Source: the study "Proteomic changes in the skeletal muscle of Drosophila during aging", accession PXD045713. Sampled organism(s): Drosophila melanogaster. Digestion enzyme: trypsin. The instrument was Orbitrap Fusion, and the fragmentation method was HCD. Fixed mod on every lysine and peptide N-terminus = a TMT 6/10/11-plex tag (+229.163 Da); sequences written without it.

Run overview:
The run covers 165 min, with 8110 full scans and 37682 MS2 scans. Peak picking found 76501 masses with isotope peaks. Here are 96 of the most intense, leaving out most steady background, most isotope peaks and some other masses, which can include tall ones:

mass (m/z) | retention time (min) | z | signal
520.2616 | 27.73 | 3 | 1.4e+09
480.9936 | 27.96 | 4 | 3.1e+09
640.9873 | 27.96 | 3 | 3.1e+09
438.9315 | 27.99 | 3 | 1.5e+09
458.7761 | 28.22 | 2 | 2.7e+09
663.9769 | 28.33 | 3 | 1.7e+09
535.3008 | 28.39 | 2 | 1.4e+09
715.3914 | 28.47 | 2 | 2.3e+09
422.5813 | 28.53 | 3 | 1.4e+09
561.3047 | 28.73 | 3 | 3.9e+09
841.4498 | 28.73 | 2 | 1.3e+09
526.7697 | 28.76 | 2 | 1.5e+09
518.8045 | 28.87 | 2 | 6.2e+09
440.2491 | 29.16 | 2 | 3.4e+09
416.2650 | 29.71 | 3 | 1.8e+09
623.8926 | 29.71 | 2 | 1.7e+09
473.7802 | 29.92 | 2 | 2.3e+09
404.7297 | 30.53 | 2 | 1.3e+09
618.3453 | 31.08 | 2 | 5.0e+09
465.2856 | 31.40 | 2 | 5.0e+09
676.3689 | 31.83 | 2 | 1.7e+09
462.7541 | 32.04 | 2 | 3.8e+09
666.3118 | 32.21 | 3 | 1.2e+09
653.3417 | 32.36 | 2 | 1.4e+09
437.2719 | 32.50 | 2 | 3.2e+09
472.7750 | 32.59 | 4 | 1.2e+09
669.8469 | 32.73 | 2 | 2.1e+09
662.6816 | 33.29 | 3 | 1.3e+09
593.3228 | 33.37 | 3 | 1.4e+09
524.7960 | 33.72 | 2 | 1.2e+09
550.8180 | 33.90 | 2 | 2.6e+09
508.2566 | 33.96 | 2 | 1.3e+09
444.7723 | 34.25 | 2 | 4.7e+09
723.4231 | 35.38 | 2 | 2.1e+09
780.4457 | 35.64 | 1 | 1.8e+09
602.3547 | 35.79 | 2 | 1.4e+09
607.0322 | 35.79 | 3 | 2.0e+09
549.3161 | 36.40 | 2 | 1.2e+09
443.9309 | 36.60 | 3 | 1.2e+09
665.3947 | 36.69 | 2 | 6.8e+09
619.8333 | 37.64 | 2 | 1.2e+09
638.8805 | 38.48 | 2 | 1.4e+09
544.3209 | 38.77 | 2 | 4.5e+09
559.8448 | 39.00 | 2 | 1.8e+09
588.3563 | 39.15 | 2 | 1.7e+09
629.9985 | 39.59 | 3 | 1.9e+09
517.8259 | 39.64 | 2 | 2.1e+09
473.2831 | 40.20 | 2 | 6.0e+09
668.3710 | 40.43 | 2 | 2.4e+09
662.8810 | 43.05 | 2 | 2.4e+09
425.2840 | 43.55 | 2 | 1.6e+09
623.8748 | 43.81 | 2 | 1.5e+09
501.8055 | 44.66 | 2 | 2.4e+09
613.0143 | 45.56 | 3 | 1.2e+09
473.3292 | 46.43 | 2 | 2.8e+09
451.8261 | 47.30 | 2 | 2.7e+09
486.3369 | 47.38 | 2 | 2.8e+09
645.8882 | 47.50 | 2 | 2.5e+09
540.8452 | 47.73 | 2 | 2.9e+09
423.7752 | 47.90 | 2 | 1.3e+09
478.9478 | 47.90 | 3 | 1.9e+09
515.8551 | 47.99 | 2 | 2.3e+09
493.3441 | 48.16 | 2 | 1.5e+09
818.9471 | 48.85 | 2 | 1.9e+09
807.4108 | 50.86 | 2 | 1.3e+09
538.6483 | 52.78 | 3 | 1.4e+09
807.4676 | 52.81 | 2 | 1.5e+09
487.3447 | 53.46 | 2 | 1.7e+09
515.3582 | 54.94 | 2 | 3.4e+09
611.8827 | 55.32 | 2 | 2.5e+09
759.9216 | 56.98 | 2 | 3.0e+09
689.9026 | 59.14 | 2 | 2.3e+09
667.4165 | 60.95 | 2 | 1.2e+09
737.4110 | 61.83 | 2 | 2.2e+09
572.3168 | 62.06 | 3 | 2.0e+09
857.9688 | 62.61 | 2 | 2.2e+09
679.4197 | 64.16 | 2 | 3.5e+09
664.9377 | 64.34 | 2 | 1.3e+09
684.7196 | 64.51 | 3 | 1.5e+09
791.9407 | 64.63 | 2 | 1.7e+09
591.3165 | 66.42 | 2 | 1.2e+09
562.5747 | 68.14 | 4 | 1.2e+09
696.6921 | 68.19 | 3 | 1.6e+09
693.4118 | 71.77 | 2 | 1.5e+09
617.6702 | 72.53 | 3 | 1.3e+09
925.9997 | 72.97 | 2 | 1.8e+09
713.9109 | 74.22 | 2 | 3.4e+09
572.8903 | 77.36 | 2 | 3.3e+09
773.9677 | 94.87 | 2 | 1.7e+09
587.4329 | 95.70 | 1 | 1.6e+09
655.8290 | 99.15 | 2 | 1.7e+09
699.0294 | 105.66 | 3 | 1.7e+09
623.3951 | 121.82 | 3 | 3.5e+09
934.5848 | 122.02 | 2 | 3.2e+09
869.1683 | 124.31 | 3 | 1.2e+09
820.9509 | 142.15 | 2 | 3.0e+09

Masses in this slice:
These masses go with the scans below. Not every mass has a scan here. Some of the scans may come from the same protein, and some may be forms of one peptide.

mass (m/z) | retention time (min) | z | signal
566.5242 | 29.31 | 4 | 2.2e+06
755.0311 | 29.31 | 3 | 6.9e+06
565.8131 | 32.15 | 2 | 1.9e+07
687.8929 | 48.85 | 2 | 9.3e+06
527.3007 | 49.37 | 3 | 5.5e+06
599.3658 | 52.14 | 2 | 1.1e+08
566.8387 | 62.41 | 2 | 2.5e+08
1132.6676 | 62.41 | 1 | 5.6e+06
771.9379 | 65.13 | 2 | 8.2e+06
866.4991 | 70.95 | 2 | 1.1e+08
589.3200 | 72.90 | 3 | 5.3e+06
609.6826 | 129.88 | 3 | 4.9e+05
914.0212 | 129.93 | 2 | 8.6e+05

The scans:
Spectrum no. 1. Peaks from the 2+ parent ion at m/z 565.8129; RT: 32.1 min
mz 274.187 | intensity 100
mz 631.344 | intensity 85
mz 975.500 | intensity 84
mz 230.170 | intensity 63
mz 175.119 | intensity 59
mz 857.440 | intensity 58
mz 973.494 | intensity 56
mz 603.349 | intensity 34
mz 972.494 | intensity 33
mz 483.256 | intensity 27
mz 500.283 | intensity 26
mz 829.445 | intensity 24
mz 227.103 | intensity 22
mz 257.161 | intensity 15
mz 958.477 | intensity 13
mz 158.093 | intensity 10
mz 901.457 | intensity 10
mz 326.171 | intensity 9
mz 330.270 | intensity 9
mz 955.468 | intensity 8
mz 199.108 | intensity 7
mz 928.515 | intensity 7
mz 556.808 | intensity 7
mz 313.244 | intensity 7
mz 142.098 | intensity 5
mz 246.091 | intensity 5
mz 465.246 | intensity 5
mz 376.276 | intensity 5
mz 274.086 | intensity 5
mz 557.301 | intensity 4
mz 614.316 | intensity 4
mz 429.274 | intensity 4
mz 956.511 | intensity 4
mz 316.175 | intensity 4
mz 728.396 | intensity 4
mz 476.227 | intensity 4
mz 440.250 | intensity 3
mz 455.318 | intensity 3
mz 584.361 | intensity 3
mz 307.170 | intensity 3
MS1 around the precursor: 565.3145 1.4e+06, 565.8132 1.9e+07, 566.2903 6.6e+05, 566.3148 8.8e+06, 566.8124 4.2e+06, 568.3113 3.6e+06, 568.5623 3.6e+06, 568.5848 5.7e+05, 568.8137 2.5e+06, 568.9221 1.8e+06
Sequence: SQWPEVR
Confidence: 55%
Competing matches: none found
Protein: C11.1, isoform A (c11.1, Q9W350), if the peptide is right
Fragment annotation:
- 274.187: y2
- 631.344: b3
- 230.170: intact tag
- 175.119: y1
- 857.440: b5
- 603.349: a3
- 483.256: y4-NH3
- 500.283: y4
- 829.445: a5
- 227.103: int. PE
- 257.161: y2-NH3
- 158.093: y1-NH3
- 326.171: int. PEV
- 199.108: int. PE-CO
- 928.515: a6
- 556.808: precursor-H2O++
- 557.301: precursor-NH3++
- 614.316: b3-NH3
- 956.511: b6
- 728.396: b4

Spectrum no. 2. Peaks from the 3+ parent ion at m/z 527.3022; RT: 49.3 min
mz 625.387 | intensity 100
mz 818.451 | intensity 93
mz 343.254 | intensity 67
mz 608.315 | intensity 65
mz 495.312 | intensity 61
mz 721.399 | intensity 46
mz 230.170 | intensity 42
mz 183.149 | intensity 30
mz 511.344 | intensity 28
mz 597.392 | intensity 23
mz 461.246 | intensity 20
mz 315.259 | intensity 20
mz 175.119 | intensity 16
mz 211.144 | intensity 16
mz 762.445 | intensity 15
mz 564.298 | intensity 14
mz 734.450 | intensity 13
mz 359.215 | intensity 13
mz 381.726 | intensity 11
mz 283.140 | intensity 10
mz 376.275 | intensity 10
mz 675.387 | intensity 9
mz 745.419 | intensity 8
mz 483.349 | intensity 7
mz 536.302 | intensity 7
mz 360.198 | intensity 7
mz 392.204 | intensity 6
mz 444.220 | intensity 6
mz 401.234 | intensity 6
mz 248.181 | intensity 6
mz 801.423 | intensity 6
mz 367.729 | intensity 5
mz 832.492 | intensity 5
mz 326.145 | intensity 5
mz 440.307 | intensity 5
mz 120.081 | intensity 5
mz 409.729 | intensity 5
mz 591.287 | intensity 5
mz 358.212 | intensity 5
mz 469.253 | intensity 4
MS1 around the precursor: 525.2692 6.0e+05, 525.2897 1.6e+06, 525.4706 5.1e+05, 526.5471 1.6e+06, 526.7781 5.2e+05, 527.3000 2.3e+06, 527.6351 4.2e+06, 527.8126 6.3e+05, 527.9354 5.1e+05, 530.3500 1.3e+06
Sequence: LPANHPLFTGQR
Confidence: 99%
Competing matches: none found
Protein: V-type proton ATPase catalytic subunit A isoform 1 (Vha68-1, P48602)
Fragment annotation:
- 625.387: b4
- 818.451: y7
- 343.254: b1
- 608.315: y5
- 721.399: y6
- 230.170: intact tag
- 183.149: int. PL-CO
- 511.344: b3
- 597.392: a4
- 461.246: y4
- 315.259: a1
- 175.119: y1
- 211.144: int. PL
- 762.445: b5
- 734.450: a5
- 381.726: b5++
- 283.140: int. PAN
- 745.419: b5-NH3
- 483.349: a3
- 360.198: y3
- 444.220: y4-NH3
- 801.423: y7-NH3
- 440.307: b2
- 120.081: imm. F
- 409.729: y7++
- 591.287: y5-NH3
- 358.212: int. PLF
- 469.253: y8-H2O++

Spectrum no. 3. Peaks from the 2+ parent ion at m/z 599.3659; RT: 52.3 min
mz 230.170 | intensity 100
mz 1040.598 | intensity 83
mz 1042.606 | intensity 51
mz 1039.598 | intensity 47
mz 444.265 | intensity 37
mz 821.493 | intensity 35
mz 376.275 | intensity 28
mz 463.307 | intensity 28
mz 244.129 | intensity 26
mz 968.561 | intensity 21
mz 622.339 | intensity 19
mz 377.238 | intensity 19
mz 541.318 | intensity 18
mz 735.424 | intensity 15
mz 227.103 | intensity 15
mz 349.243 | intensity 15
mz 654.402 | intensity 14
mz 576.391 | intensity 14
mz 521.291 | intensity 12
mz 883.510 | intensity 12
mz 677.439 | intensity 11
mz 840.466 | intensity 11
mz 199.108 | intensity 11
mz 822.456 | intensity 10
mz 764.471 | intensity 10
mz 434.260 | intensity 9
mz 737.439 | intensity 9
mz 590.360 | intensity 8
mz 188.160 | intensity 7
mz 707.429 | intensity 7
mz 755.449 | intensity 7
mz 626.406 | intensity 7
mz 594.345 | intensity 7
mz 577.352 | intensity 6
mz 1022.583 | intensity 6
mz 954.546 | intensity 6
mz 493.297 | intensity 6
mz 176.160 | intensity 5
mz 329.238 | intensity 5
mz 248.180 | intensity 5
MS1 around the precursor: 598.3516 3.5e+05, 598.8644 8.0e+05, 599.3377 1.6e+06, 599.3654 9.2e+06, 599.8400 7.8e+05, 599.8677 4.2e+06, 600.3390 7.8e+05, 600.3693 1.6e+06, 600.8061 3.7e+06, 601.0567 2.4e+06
Sequence: FGSTLSK
Confidence: 99%
Competing matches: none found
Protein: Hypoxia up-regulated protein 1 (Grp170, O46067)
Fragment annotation:
- 230.170: intact tag
- 821.493: y6
- 376.275: y1
- 463.307: y2
- 622.339: b4
- 377.238: b1
- 735.424: b5
- 349.243: a1
- 576.391: y3
- 521.291: b3
- 677.439: y4
- 822.456: b6
- 764.471: y5
- 434.260: b2
- 590.360: precursor-H2O++
- 707.429: a5
- 594.345: a4
- 493.297: a3

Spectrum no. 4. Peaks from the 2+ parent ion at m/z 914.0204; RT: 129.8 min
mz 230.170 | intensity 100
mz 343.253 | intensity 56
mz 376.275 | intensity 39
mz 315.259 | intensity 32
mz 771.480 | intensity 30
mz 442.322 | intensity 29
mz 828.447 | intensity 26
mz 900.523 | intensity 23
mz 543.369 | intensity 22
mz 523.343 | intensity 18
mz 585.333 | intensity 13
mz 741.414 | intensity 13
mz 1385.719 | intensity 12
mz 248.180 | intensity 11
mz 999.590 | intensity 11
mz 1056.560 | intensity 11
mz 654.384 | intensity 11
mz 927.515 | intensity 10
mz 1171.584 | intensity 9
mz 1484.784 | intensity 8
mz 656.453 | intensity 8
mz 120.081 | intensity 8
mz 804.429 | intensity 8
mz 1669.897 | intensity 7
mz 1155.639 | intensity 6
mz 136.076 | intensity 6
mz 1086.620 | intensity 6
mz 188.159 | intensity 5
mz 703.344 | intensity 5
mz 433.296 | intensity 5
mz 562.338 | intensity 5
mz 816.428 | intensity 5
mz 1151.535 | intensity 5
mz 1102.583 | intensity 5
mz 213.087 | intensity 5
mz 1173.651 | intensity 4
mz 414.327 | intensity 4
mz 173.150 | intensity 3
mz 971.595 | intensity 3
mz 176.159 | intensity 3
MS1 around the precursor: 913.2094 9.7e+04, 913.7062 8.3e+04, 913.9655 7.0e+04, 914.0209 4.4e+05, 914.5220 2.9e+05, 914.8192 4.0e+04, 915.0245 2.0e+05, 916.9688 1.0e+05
Sequence: IVTLDEVSSMFK
Confidence: 99%
Competing matches: none found
Protein: LD23868p (Dmel\CG16721, Q9W461)
Fragment annotation:
- 230.170: intact tag
- 343.253: b1
- 376.275: y1
- 315.259: a1
- 771.480: b5
- 442.322: b2
- 828.447: y5
- 900.523: b6
- 543.369: b3
- 523.343: y2
- 741.414: y4
- 1385.719: y10
- 999.590: b7
- 1056.560: y7
- 654.384: y3
- 927.515: y6
- 1171.584: y8
- 1484.784: y11
- 656.453: b4
- 120.081: imm. F
- 1155.639: b9-H2O
- 1086.620: b8
- 1173.651: b9
- 414.327: a2
- 971.595: a7

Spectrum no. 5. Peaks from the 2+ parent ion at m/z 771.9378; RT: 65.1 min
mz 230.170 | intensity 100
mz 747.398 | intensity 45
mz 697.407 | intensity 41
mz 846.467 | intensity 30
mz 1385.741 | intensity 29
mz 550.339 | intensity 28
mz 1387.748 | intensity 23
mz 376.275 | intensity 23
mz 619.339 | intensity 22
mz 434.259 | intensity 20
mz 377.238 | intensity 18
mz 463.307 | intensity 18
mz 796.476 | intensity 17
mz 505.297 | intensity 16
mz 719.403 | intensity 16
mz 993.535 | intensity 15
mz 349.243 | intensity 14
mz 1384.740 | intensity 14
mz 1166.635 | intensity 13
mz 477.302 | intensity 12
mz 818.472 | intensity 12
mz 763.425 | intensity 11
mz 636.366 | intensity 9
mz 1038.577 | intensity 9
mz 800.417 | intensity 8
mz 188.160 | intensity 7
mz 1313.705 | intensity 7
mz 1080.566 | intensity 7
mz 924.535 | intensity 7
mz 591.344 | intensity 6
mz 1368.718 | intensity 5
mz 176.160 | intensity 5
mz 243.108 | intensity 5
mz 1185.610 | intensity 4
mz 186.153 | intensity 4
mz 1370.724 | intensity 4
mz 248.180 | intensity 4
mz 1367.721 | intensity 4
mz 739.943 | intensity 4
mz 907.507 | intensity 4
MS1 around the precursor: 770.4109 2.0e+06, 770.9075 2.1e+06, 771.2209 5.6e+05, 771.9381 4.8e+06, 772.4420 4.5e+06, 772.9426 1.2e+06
Sequence: FGANQVFSSK
Confidence: 99%
Competing matches: none found
Protein: Chromatin-remodeling complex ATPase chain Iswi (Iswi, Q24368)
Fragment annotation:
- 230.170: intact tag
- 747.398: b5
- 697.407: y4
- 846.467: b6
- 550.339: y3
- 376.275: y1
- 619.339: b4
- 434.259: b2
- 377.238: b1
- 463.307: y2
- 796.476: y5
- 505.297: b3
- 719.403: a5
- 993.535: b7
- 349.243: a1
- 1166.635: y9
- 477.302: a3
- 818.472: a6
- 763.425: precursor-NH3++
- 1038.577: y7
- 1080.566: b8
- 924.535: y6
- 591.344: a4
- 243.108: int. NQ
- 907.507: y6-NH3

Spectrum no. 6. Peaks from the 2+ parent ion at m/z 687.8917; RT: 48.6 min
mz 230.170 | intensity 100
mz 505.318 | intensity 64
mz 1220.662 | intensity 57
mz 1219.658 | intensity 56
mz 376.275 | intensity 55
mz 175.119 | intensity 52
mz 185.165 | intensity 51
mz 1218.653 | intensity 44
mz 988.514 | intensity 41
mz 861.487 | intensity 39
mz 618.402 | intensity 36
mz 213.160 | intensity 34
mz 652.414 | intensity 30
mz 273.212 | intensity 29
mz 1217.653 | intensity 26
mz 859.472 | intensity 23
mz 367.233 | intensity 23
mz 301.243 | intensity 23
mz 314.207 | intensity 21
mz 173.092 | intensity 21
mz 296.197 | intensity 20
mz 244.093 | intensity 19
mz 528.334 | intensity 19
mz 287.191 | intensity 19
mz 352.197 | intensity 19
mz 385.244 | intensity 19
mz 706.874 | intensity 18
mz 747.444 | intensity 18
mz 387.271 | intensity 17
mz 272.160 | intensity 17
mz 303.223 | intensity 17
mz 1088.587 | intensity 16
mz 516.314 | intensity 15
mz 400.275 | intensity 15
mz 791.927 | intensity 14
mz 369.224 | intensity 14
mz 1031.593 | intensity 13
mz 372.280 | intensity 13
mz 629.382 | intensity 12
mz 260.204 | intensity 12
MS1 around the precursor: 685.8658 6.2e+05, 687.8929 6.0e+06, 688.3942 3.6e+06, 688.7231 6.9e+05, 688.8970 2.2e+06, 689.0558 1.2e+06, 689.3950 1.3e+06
Sequence: GLQTTEEVLR
Confidence: 99%
Competing matches: none found
Protein: Mitochondrial E3 ubiquitin protein ligase 1 (Mul1, Q9VZJ9)
Fragment annotation:
- 230.170: intact tag
- 175.119: y1
- 988.514: b7
- 859.472: b6
- 528.334: b3
- 287.191: b1
- 387.271: y3
- 1088.587: y9
- 516.314: y4
- 400.275: b2
- 372.280: a2
- 629.382: b4

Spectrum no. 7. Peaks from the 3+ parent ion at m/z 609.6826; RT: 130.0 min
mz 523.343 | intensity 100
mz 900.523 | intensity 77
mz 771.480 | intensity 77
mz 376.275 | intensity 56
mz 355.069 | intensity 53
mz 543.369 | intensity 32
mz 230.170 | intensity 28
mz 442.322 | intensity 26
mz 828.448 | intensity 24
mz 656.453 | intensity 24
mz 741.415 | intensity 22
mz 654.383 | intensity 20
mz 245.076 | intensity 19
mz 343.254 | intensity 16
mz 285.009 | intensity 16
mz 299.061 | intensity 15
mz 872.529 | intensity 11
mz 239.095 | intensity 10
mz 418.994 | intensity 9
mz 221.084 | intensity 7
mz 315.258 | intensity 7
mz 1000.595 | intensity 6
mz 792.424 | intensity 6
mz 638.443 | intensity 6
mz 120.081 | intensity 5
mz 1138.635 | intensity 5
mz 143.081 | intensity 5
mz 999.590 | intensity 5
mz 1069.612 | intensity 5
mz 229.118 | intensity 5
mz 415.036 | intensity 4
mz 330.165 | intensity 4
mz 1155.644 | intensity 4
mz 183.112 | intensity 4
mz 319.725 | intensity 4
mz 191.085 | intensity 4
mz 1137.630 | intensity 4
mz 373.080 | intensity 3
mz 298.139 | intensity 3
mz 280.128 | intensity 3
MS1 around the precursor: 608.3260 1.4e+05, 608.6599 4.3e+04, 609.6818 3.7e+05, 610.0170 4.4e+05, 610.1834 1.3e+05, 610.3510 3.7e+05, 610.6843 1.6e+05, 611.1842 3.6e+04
Same neutral mass as scan 4, at another charge and at about the same time. Shared peaks include scan 4's b5, b6, b7, y1, y2, y3, y4 and y5.
Sequence: IVTLDEVSSMFK
Confidence: 99%
Competing matches: none found
Protein: LD23868p (Dmel\CG16721, Q9W461)
Fragment annotation:
- 523.343: y2
- 900.523: b6
- 771.480: b5
- 376.275: y1
- 543.369: b3
- 230.170: intact tag
- 442.322: b2
- 828.448: y5
- 656.453: b4
- 741.415: y4
- 654.383: y3
- 245.076: int. DE
- 343.254: b1
- 872.529: a6
- 315.258: a1
- 638.443: b4-H2O
- 120.081: imm. F
- 999.590: b7
- 229.118: int. LD
- 330.165: int. TLD
- 1155.644: b9-H2O

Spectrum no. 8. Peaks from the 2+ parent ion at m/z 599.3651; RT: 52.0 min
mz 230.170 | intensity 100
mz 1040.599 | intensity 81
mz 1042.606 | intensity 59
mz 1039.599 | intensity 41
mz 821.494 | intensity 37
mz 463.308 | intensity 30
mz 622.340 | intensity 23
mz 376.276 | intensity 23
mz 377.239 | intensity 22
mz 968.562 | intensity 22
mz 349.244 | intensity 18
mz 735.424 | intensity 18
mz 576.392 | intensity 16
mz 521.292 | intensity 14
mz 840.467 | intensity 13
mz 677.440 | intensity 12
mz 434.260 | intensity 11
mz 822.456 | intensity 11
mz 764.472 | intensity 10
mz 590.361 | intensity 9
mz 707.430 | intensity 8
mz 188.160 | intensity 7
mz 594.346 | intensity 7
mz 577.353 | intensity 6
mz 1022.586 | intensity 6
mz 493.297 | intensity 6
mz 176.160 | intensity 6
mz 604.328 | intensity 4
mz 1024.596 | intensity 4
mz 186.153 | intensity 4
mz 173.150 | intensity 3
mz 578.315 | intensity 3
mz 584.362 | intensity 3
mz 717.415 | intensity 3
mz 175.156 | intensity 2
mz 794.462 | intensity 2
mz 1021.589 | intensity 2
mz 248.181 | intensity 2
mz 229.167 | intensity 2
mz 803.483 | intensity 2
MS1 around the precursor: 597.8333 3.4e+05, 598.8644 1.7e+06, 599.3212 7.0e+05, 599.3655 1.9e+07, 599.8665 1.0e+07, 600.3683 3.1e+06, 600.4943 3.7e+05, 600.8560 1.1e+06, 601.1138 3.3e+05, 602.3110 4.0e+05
Same precursor as scan 3 and at about the same time. Shared peaks include that scan's b5, b6, y1, y2, y3, y4, y5 and y6.
Sequence: FGSTLSK
Confidence: 99%
Competing matches: none found
Protein: Hypoxia up-regulated protein 1 (Grp170, O46067)
Fragment annotation:
- 230.170: intact tag
- 821.494: y6
- 463.308: y2
- 622.340: b4
- 376.276: y1
- 377.239: b1
- 349.244: a1
- 735.424: b5
- 576.392: y3
- 521.292: b3
- 677.440: y4
- 434.260: b2
- 822.456: b6
- 764.472: y5
- 590.361: precursor-H2O++
- 707.430: a5
- 594.346: a4
- 493.297: a3
- 604.328: b4-H2O
- 717.415: b5-H2O
- 794.462: a6
- 803.483: y6-H2O

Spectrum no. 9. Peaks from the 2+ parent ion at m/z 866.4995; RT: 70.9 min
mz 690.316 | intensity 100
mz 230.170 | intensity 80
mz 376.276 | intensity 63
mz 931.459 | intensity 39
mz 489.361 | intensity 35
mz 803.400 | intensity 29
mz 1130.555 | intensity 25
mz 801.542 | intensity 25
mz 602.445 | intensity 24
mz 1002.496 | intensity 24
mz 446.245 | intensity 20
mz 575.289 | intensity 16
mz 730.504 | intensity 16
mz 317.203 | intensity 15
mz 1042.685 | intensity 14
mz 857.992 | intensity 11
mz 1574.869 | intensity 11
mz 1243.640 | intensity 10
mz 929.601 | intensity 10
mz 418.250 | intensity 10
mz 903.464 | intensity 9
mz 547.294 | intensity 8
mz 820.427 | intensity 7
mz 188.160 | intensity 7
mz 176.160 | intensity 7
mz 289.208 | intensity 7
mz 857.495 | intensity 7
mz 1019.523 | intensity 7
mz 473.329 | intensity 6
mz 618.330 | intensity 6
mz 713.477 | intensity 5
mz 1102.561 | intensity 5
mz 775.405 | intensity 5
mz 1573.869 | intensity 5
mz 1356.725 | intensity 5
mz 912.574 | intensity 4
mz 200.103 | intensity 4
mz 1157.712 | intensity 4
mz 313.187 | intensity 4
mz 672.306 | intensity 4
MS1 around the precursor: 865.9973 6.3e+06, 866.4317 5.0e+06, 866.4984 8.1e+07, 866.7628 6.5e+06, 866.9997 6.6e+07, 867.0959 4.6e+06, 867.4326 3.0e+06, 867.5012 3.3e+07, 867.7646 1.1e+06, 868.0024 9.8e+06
Sequence: SETEDPIELLK
Confidence: 65%
Competing matches: none found
Protein: Tetratricopeptide repeat protein 14 homolog (CG6621, Q9VGU5), if the peptide is right
Fragment annotation:
- 230.170: intact tag
- 376.276: y1
- 489.361: y2
- 602.445: y3
- 446.245: b2
- 317.203: b1
- 857.992: precursor-H2O++ isotope
- 418.250: a2
- 547.294: b3
- 289.208: a1
- 857.495: precursor-H2O++
- 713.477: y4-H2O

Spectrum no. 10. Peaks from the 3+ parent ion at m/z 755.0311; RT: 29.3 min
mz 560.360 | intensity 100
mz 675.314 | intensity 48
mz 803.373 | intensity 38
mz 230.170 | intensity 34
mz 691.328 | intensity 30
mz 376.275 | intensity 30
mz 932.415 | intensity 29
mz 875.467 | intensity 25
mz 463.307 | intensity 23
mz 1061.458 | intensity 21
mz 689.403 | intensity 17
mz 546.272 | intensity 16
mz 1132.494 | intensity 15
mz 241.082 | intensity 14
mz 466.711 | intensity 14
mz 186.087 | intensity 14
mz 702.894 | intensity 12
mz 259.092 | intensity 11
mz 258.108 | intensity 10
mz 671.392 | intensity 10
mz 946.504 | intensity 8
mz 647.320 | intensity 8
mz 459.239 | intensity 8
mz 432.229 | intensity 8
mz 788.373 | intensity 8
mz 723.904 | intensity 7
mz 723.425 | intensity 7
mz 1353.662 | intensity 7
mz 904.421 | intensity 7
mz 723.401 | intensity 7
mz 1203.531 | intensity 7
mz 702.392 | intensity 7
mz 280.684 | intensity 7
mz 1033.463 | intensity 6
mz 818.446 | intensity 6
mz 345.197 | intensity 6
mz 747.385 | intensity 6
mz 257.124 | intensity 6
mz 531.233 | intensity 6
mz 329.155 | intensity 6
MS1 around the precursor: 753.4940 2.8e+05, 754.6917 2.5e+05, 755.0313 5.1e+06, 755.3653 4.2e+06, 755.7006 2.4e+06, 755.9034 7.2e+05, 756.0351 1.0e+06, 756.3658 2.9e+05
Sequence: DNSEQEEAANAGEEPSK
Confidence: 99%
Competing matches: none found
Protein: Hypoxia up-regulated protein 1 (Grp170, O46067)
Fragment annotation:
- 560.360: y3
- 675.314: b4
- 803.373: b5
- 230.170: intact tag
- 376.275: y1
- 932.415: b6
- 875.467: y6
- 463.307: y2
- 1061.458: b7
- 689.403: y4
- 546.272: b3
- 1132.494: b8
- 241.082: int. EE-H2O
- 186.087: int. AN
- 259.092: int. EE
- 258.108: int. EQ
- 671.392: y4-H2O
- 946.504: y7
- 647.320: a4
- 459.239: b2
- 904.421: a6
- 1203.531: b9
- 280.684: y3++
- 1033.463: a7
- 818.446: y5
- 345.197: b1
- 257.124: int. AAN

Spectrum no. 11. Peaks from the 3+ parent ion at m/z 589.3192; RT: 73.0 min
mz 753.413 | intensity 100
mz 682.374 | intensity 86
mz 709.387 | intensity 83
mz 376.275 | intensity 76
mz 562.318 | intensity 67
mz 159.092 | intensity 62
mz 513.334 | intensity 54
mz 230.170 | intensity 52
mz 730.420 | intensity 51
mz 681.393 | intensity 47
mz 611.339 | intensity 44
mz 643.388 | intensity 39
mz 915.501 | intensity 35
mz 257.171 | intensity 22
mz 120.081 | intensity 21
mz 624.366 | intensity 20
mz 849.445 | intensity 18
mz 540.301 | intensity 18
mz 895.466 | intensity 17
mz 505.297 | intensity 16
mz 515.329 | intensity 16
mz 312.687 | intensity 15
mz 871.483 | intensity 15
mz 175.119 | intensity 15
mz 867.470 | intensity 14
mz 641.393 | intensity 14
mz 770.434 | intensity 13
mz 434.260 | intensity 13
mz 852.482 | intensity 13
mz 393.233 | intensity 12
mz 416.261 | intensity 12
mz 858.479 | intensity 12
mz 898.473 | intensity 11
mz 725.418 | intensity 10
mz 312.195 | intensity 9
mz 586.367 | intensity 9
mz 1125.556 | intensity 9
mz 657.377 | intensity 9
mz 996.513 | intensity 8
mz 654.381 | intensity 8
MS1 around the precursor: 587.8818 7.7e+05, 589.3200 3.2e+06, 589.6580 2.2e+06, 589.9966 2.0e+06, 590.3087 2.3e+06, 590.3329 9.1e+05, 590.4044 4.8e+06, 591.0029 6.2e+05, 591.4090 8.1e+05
Sequence: GFAGFWTEQHK
Confidence: 99%
Competing matches: none found
Protein: Mitochondrial E3 ubiquitin protein ligase 1 (Mul1, Q9VZJ9)
Fragment annotation:
- 753.413: y4-NH3
- 709.387: b5
- 376.275: y1
- 562.318: b4
- 159.092: imm. W
- 513.334: y2
- 230.170: intact tag
- 681.393: a5
- 257.171: y2++
- 120.081: imm. F
- 624.366: y3-NH3
- 895.466: b6
- 505.297: b3
- 312.687: y3-NH3++
- 871.483: y5
- 867.470: a6
- 641.393: y3
- 770.434: y4
- 434.260: b2
- 1125.556: b8
- 996.513: b7

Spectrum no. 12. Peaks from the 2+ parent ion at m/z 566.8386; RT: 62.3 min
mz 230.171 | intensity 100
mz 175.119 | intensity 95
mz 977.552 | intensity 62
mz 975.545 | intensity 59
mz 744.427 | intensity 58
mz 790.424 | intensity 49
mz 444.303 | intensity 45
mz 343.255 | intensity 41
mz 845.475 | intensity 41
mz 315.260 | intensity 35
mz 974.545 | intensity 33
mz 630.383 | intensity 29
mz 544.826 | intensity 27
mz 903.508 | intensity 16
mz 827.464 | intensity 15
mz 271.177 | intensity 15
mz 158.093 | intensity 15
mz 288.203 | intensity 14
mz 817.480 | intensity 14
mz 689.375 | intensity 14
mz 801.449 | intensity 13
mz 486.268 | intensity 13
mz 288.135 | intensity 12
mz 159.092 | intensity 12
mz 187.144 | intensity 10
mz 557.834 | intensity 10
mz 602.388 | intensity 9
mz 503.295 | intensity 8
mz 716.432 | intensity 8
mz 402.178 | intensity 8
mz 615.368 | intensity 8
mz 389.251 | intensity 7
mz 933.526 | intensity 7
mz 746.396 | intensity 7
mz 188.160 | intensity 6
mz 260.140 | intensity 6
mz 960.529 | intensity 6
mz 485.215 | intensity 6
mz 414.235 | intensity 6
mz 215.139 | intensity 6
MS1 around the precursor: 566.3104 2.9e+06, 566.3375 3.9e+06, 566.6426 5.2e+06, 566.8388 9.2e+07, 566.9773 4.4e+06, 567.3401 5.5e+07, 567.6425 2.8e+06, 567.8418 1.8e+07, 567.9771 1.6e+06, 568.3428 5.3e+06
Sequence: ITWNTIR
Confidence: 98%
Competing matches: none found
Protein: V-type proton ATPase catalytic subunit A isoform 1 (Vha68-1, P48602)
Fragment annotation:
- 230.171: intact tag
- 175.119: y1
- 744.427: b4
- 790.424: y6
- 444.303: b2
- 343.255: b1
- 845.475: b5
- 315.260: a1
- 630.383: b3
- 827.464: b5-H2O
- 271.177: y2-NH3
- 158.093: y1-NH3
- 288.203: y2
- 817.480: a5
- 689.375: y5
- 486.268: y4-NH3
- 288.135: int. TW
- 159.092: imm. W
- 187.144: int. TI-CO
- 557.834: precursor-H2O++
- 602.388: a3
- 503.295: y4
- 716.432: a4
- 402.178: int. TWN
- 389.251: y3
- 260.140: int. TW-CO
- 215.139: int. TI

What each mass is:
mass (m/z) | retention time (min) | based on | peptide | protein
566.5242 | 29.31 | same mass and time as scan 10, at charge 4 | DNSEQEEAANAGEEPSK | Grp170
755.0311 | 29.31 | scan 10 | DNSEQEEAANAGEEPSK | Grp170
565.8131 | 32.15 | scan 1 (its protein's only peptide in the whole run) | SQWPEVR (uncertain) | c11.1, if the peptide is right (rests on one peptide)
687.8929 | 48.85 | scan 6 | GLQTTEEVLR | Mul1
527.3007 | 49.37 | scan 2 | LPANHPLFTGQR | Vha68-1
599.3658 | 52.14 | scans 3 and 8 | FGSTLSK | Grp170
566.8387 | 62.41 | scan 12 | ITWNTIR | Vha68-1
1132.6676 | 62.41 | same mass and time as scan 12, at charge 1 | ITWNTIR | Vha68-1
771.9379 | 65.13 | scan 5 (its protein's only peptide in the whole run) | FGANQVFSSK | Iswi (rests on one peptide)
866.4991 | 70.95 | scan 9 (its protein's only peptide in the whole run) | SETEDPIELLK (uncertain) | CG6621, if the peptide is right (rests on one peptide)
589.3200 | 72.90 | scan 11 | GFAGFWTEQHK | Mul1
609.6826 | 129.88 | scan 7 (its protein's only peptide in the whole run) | IVTLDEVSSMFK | LD23868p (Q9W461) (rests on one peptide)
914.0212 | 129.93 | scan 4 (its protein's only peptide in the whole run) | IVTLDEVSSMFK | LD23868p (Q9W461) (rests on one peptide)

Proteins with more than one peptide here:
- Scans 2 and 12: 2 peptides of V-type proton ATPase catalytic subunit A isoform 1 (Vha68-1, P48602). These scans cover residues 218-229 and 562-568 of its 614 residues.
- Scans 3, 8 and 10: 2 peptides of Hypoxia up-regulated protein 1 (Grp170, O46067). These scans cover residues 562-568 and 579-595 of its 923 residues.
- Scans 6 and 11: 2 peptides of Mitochondrial E3 ubiquitin protein ligase 1 (Mul1, Q9VZJ9). These scans cover residues 99-109 and 171-180 of its 338 residues.